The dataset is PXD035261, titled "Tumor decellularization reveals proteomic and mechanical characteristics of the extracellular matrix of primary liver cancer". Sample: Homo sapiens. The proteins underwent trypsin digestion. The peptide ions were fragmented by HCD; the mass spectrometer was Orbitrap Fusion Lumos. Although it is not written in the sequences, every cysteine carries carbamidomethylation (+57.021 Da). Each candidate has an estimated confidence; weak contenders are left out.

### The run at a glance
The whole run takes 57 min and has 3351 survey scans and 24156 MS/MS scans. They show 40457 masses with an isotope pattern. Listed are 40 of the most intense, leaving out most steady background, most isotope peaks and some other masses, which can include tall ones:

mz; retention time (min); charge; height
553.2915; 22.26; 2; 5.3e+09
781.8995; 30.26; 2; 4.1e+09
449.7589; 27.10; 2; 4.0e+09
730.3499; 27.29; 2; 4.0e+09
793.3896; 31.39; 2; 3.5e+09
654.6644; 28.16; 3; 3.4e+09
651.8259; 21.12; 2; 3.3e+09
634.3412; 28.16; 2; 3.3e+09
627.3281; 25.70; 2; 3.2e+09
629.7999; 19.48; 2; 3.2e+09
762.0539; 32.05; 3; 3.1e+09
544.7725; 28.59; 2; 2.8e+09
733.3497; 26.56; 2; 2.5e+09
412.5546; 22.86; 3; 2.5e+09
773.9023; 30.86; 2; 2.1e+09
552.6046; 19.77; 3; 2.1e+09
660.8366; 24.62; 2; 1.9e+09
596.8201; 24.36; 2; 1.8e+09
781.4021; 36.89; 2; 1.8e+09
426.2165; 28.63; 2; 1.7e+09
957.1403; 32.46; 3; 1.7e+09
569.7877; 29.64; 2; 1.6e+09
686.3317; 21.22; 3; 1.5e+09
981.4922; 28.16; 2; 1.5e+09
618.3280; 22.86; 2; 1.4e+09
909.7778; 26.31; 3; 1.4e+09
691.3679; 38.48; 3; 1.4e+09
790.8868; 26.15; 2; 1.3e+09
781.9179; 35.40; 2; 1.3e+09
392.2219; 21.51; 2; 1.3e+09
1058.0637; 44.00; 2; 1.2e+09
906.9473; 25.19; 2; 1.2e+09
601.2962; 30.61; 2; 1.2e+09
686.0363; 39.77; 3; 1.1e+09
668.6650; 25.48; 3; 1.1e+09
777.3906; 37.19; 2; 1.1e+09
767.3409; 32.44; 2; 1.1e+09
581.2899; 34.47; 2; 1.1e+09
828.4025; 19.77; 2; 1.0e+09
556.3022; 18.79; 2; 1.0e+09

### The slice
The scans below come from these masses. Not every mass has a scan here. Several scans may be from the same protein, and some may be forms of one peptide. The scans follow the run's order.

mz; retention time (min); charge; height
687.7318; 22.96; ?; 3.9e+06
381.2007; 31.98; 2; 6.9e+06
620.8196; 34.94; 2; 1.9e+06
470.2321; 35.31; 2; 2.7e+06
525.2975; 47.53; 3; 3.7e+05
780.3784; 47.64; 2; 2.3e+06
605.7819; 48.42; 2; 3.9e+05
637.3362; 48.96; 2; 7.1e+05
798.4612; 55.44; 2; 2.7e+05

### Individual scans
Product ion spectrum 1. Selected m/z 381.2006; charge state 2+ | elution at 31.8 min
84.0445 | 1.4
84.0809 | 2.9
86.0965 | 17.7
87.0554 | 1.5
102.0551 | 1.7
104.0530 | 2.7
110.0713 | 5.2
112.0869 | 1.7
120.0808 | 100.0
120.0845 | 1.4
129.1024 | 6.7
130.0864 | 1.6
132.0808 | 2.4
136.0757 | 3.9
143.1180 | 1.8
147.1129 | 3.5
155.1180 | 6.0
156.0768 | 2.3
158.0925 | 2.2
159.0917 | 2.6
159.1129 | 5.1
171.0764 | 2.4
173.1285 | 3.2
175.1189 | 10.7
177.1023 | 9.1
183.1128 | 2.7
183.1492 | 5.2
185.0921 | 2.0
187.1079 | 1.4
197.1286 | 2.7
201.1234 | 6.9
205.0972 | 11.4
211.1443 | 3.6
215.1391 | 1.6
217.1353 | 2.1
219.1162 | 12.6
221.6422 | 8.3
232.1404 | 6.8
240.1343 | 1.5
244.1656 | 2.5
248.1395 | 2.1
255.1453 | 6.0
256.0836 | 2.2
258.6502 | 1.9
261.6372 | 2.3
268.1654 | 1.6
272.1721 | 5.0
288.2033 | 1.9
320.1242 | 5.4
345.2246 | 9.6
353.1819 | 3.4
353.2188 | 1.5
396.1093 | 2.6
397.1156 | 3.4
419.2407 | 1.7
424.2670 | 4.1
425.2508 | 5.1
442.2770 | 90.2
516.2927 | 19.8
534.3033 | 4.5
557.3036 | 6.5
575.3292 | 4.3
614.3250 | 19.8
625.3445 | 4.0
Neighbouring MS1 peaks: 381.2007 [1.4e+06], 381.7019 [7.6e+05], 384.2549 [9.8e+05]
Ion assignments: 86.10 immonium L/I, 112.09 immonium R-NH3, 120.08 immonium F, 158.09 y1-NH3, 175.12 y1, 177.10 a2, 183.15 internal-PL-CO, 205.10 b2, 211.14 internal-PL, 221.64 y4(2+), 232.14 y2, 268.17 internal-PLG, 320.12 b3, 345.22 y3, 424.27 y4-H2O, 425.25 y4-NH3, 442.28 y4, 557.30 y5, 614.33 y6
Best hit: FGDPLGR
Certainty: very strong, 99%
Source protein: Laminin subunit gamma-1 (LAMC1, P11047)

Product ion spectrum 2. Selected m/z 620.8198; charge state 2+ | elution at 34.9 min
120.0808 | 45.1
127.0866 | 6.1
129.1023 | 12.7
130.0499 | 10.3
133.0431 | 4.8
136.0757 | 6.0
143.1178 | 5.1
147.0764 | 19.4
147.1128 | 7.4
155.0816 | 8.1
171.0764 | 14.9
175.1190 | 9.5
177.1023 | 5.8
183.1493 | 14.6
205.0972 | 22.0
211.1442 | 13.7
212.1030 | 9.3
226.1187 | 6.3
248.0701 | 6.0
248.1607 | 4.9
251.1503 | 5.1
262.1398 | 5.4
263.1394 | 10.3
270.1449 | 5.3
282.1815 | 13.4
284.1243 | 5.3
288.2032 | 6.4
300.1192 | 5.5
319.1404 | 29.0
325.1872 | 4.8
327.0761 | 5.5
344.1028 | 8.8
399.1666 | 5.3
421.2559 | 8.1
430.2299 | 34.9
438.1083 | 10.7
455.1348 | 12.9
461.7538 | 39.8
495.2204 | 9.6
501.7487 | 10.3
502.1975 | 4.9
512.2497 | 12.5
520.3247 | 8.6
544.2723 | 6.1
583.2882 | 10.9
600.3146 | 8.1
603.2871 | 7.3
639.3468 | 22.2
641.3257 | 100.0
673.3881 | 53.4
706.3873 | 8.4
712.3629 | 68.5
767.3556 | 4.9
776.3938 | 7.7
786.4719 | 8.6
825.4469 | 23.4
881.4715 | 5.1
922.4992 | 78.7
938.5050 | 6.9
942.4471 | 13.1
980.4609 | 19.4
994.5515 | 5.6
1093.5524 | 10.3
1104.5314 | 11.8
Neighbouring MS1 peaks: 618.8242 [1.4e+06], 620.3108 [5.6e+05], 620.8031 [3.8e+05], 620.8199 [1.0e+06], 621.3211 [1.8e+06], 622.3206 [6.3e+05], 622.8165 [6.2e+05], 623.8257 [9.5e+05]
Ion assignments: 120.08 immonium F, 129.10 y1-H2O, 147.11 y1, 177.10 a2, 183.15 internal-PL-CO, 205.10 b2, 211.14 internal-PL, 212.10 internal-NP, 262.14 y2, 282.18 internal-PLA, 284.12 internal-PAD, 319.14 b3, 325.19 internal-NPL, 399.17 b4-NH3, 430.23 y4, 461.75 y9(2+), 495.22 internal-PNPAD, 512.25 b5-NH3, 544.27 y5, 583.29 b6-NH3, 600.31 b6, 641.33 y6, 712.36 y7, 825.45 y8, 922.50 y9
Best hit: FGNPLAPNPADK
Certainty: very strong, 99%
Source protein: Laminin subunit gamma-1 (LAMC1, P11047)

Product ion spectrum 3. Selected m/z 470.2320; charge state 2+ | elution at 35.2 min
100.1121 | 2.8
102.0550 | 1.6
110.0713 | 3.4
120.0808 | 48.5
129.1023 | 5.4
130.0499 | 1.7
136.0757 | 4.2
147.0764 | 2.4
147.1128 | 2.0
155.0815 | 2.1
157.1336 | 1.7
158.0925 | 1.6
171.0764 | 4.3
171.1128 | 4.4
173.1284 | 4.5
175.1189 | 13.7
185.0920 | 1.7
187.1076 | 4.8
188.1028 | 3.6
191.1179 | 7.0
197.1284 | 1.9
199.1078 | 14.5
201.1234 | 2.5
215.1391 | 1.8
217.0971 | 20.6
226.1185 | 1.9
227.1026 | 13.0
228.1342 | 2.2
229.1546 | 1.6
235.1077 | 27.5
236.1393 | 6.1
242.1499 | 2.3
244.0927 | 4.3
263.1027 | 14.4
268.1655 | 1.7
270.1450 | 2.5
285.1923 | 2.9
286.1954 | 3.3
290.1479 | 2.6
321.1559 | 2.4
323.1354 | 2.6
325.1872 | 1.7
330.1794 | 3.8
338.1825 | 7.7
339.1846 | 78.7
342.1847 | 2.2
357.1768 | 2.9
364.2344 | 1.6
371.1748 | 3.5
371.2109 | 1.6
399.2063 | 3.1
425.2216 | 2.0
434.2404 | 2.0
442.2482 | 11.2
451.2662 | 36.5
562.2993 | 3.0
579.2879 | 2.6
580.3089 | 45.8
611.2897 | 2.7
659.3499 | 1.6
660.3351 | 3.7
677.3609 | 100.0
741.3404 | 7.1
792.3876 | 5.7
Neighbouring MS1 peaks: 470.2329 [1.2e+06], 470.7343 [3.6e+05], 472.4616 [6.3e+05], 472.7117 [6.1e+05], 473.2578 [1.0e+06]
Ion assignments: 102.06 immonium E, 120.08 immonium F, 136.08 immonium Y, 158.09 y1-NH3, 175.12 y1, 199.11 internal-PE-CO, 227.10 internal-PE, 235.11 a2, 263.10 b2, 321.16 y2-NH3, 330.18 y5-H2O(2+), 338.18 y2, 339.18 y5(2+), 434.24 y3-NH3, 451.27 y3, 562.30 y4-H2O, 580.31 y4, 659.35 y5-H2O, 660.34 y5-NH3, 677.36 y5, 792.39 y6
Best hit: FDPELYR
Certainty: very strong, 99%
Source protein: Laminin subunit gamma-1 (LAMC1, P11047)

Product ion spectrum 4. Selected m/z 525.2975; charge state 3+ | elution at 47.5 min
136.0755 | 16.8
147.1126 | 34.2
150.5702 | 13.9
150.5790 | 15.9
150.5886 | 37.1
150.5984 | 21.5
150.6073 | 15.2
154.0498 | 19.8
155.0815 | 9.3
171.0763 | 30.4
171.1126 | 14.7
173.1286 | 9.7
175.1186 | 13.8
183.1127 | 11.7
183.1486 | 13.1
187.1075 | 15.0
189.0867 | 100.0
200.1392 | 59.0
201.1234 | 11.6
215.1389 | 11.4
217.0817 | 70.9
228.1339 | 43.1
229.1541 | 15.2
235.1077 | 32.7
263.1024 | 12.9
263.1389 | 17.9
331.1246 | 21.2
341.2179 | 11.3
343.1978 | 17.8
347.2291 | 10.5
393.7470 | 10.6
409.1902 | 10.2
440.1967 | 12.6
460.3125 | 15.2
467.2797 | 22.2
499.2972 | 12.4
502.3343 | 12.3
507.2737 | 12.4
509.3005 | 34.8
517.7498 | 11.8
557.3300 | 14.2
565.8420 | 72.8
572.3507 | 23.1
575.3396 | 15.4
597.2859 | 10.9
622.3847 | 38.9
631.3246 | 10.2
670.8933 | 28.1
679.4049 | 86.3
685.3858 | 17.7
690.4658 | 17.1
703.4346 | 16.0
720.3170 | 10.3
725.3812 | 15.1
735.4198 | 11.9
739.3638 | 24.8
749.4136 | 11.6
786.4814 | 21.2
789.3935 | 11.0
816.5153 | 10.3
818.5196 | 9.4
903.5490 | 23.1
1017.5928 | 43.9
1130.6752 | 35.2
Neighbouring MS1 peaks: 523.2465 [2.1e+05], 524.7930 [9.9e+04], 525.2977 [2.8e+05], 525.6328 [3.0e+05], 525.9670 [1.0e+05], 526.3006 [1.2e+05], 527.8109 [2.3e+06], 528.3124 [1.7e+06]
Ion assignments: 147.11 y1, 173.13 internal-SL-CO, 183.11 internal-SL-H2O, 189.09 a2, 200.14 internal-NI-CO, 201.12 internal-SL, 215.14 internal-IT, 217.08 b2, 228.13 internal-NI, 229.15 y2-NH3, 331.12 b3, 341.22 internal-NIL, 347.23 y3, 460.31 y4, 509.30 y9(2+), 557.33 y5-H2O, 565.84 y10(2+), 575.34 y5, 622.38 y11(2+), 670.89 y12-NH3(2+), 679.40 y12(2+), 703.43 y6, 735.42 y13-NH3(2+), 816.52 y7, 903.55 y8, 1017.59 y9, 1130.68 y10
Best hit: SENILNSLKDITVK
Certainty: very strong, 99%
Source protein: Collagen alpha-6(VI) chain (COL6A6, A6NMZ7)

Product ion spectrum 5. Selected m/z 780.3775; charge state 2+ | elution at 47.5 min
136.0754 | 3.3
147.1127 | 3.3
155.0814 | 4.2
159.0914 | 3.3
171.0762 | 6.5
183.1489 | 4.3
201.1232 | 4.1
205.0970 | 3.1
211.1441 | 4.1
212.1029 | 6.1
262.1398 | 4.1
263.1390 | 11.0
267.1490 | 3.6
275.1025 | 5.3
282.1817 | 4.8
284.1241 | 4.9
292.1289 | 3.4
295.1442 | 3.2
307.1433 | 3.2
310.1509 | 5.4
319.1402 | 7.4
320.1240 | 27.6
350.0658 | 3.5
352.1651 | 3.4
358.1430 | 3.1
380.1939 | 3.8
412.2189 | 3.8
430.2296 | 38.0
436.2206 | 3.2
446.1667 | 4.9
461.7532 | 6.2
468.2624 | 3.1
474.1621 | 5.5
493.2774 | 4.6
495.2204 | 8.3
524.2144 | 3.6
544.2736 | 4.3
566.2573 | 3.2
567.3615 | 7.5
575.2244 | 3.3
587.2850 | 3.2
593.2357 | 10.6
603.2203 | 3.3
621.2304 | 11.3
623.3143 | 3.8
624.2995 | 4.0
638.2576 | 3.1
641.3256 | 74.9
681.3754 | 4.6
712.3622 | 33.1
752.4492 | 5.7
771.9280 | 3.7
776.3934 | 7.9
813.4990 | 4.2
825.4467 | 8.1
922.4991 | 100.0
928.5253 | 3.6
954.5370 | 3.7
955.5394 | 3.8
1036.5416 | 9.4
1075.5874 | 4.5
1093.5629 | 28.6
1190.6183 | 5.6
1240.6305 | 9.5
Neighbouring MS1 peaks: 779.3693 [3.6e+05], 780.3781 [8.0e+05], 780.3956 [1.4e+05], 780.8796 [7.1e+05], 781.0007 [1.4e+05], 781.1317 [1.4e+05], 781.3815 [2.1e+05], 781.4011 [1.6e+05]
Compared with scan 2, the neutral mass is about 319.12 Da heavier. Recurring here: that scan's y2, y4, y5, y6, y7, y8, y9 and y9(2+). Moved by the same mass: that scan's b2 to 524.21 (b5 here), b3 to 638.26 (b6 here).
Ion assignments: 147.11 y1, 183.15 internal-PL-CO, 205.10 internal-GF, 211.14 internal-PL, 212.10 internal-NP, 262.14 y2, 267.15 internal-FF-CO, 282.18 internal-PLA, 284.12 internal-PAD, 292.13 a3, 295.14 internal-FF, 319.14 internal-FGN, 320.12 b3, 352.17 internal-GFF, 380.19 internal-APNP, 412.22 y4-H2O, 430.23 y4, 461.75 y9(2+), 493.28 internal-PLAPN, 495.22 internal-PNPAD, 524.21 b5, 544.27 y5, 621.23 b6-NH3, 623.31 y6-H2O, 624.30 y6-NH3, 638.26 b6, 641.33 y6, 712.36 y7, 825.45 y8, 922.50 y9, 1036.54 y10, 1093.56 y11, 1240.63 y12
Best hit: DGFFGNPLAPNPADK
Certainty: very strong, 99%
Source protein: Laminin subunit gamma-1 (LAMC1, P11047)

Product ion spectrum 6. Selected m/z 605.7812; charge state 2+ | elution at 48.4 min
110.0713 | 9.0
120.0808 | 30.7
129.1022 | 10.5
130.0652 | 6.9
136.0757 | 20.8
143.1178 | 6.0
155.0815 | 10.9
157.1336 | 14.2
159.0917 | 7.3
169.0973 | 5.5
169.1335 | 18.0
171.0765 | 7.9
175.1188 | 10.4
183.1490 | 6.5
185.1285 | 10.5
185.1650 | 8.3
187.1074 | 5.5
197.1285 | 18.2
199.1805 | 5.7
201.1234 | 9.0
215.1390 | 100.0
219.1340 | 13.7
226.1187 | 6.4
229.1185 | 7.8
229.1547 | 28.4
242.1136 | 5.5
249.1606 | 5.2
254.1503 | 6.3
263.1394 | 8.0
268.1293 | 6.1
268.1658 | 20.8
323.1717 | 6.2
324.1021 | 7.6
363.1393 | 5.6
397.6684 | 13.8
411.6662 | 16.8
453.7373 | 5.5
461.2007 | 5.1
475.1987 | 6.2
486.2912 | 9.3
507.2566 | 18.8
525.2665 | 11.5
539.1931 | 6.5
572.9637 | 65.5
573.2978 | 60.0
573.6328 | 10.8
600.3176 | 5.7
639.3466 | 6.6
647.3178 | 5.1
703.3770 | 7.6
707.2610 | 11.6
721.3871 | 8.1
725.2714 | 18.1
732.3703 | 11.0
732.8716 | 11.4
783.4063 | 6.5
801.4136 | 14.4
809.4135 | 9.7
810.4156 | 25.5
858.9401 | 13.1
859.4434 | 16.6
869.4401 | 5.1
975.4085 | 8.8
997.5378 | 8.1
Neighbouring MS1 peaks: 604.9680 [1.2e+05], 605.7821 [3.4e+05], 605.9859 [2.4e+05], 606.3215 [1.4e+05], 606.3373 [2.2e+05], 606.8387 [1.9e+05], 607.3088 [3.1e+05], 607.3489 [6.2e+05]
Ion assignments: 136.08 immonium Y, 159.09 immonium W, 201.12 y2-H2O, 219.13 y2, 324.10 b2, 486.29 y5, 539.19 b4, 707.26 b5-H2O, 725.27 b5, 975.41 b8-NH3
Best hit: YCNTWPVAIS
Certainty: moderate, 75%
Other possibilities: something else - very weak, 25%
Source protein: Sorbitol dehydrogenase (SORD, Q00796), if the peptide is right

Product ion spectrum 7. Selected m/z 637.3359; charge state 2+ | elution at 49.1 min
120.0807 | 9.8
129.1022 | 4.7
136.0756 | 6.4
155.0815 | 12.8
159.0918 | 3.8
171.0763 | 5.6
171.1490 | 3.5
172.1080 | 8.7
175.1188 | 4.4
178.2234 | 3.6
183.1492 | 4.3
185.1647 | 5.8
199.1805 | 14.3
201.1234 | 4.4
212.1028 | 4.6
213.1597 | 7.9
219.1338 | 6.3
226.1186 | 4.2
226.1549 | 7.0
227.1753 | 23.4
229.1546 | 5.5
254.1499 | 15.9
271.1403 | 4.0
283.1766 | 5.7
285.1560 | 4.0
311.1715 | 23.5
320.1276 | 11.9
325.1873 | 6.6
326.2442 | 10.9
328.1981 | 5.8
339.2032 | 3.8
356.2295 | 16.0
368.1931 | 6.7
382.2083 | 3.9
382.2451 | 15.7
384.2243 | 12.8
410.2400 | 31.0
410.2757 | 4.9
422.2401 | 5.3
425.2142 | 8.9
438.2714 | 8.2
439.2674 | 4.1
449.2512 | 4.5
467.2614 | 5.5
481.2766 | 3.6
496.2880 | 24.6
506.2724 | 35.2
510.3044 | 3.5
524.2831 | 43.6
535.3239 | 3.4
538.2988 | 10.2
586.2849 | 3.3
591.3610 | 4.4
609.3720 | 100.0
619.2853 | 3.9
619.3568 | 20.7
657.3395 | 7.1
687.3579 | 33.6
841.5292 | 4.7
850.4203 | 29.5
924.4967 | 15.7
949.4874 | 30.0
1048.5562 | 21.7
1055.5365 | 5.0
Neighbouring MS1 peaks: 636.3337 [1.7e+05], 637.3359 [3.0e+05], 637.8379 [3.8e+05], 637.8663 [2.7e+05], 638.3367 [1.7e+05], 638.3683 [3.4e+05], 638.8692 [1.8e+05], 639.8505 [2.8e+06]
Ion assignments: 185.16 a2, 201.12 y2-H2O, 213.16 b2, 219.13 y2, 657.34 b7, 924.50 b10, 1055.54 b11
Best hit: VLVCGAGPIGMVT
Certainty: moderate, 70%
Other possibilities: something else - very weak, 30%
Source protein: Sorbitol dehydrogenase (SORD, Q00796), if the peptide is right

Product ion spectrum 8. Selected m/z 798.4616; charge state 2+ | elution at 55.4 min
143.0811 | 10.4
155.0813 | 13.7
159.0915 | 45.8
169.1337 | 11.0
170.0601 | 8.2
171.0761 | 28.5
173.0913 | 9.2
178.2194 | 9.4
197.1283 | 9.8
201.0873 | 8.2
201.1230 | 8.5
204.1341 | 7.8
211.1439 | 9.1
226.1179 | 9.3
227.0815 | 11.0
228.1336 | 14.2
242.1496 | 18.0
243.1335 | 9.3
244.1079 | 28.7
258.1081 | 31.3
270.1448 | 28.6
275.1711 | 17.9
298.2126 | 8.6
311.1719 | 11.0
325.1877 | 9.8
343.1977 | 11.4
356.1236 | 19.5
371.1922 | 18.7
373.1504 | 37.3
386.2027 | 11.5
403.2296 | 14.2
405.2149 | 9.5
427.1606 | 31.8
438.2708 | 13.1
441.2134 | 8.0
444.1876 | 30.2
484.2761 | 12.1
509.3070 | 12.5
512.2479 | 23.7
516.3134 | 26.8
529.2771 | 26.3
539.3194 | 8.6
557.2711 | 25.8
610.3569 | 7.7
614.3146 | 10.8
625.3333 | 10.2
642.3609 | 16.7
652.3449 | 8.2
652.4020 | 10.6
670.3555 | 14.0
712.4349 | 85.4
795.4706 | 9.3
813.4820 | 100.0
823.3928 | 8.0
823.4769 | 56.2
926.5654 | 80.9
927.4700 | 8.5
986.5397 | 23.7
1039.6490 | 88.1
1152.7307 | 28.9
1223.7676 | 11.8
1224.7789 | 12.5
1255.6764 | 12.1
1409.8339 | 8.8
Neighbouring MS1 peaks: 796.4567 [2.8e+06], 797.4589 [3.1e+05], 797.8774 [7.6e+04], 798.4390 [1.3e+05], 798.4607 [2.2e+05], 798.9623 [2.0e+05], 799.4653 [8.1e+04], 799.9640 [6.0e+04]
Ion assignments: 159.09 immonium W, 169.13 internal-PV-CO, 173.09 internal-EA-CO, 197.13 internal-PV, 201.09 internal-EA, 204.13 y2, 242.15 internal-LQ, 244.11 b2, 258.11 internal-GEA, 275.17 y3, 298.21 internal-ALL, 371.19 internal-GEAL, 373.15 b3, 386.20 y4-NH3, 403.23 y4, 438.27 internal-PVLQ, 444.19 b4, 509.31 internal-PVLQA, 516.31 y5, 529.28 a5, 557.27 b5, 642.36 a6, 652.34 b6-H2O, 670.36 b6, 712.43 y7, 795.47 y8-H2O, 813.48 y8, 926.57 y9, 1039.65 y10, 1152.73 y11, 1223.77 y12, 1224.78 y12+i, 1409.83 y14
Best hit: WGEALLITPVLQAGK
Certainty: very strong, 99%
Source protein: Lysosomal alpha-glucosidase (GAA, P10253)

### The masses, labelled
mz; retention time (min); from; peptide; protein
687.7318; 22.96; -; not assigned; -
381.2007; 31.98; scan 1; FGDPLGR; LAMC1
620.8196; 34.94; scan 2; FGNPLAPNPADK; LAMC1
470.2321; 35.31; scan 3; FDPELYR; LAMC1
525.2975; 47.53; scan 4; SENILNSLKDITVK; COL6A6
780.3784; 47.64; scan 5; DGFFGNPLAPNPADK; LAMC1
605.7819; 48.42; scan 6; YCNTWPVAIS (uncertain); SORD, if the peptide is right
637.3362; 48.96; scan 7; VLVCGAGPIGMVT (uncertain); SORD, if the peptide is right
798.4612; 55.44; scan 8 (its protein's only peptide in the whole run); WGEALLITPVLQAGK; GAA (rests on one peptide)

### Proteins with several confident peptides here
- Scans 1, 2, 3 and 5: 4 peptides of Laminin subunit gamma-1 (LAMC1, P11047). These scans cover residues 353-359, 812-818 and 866-880 of its 1609 residues.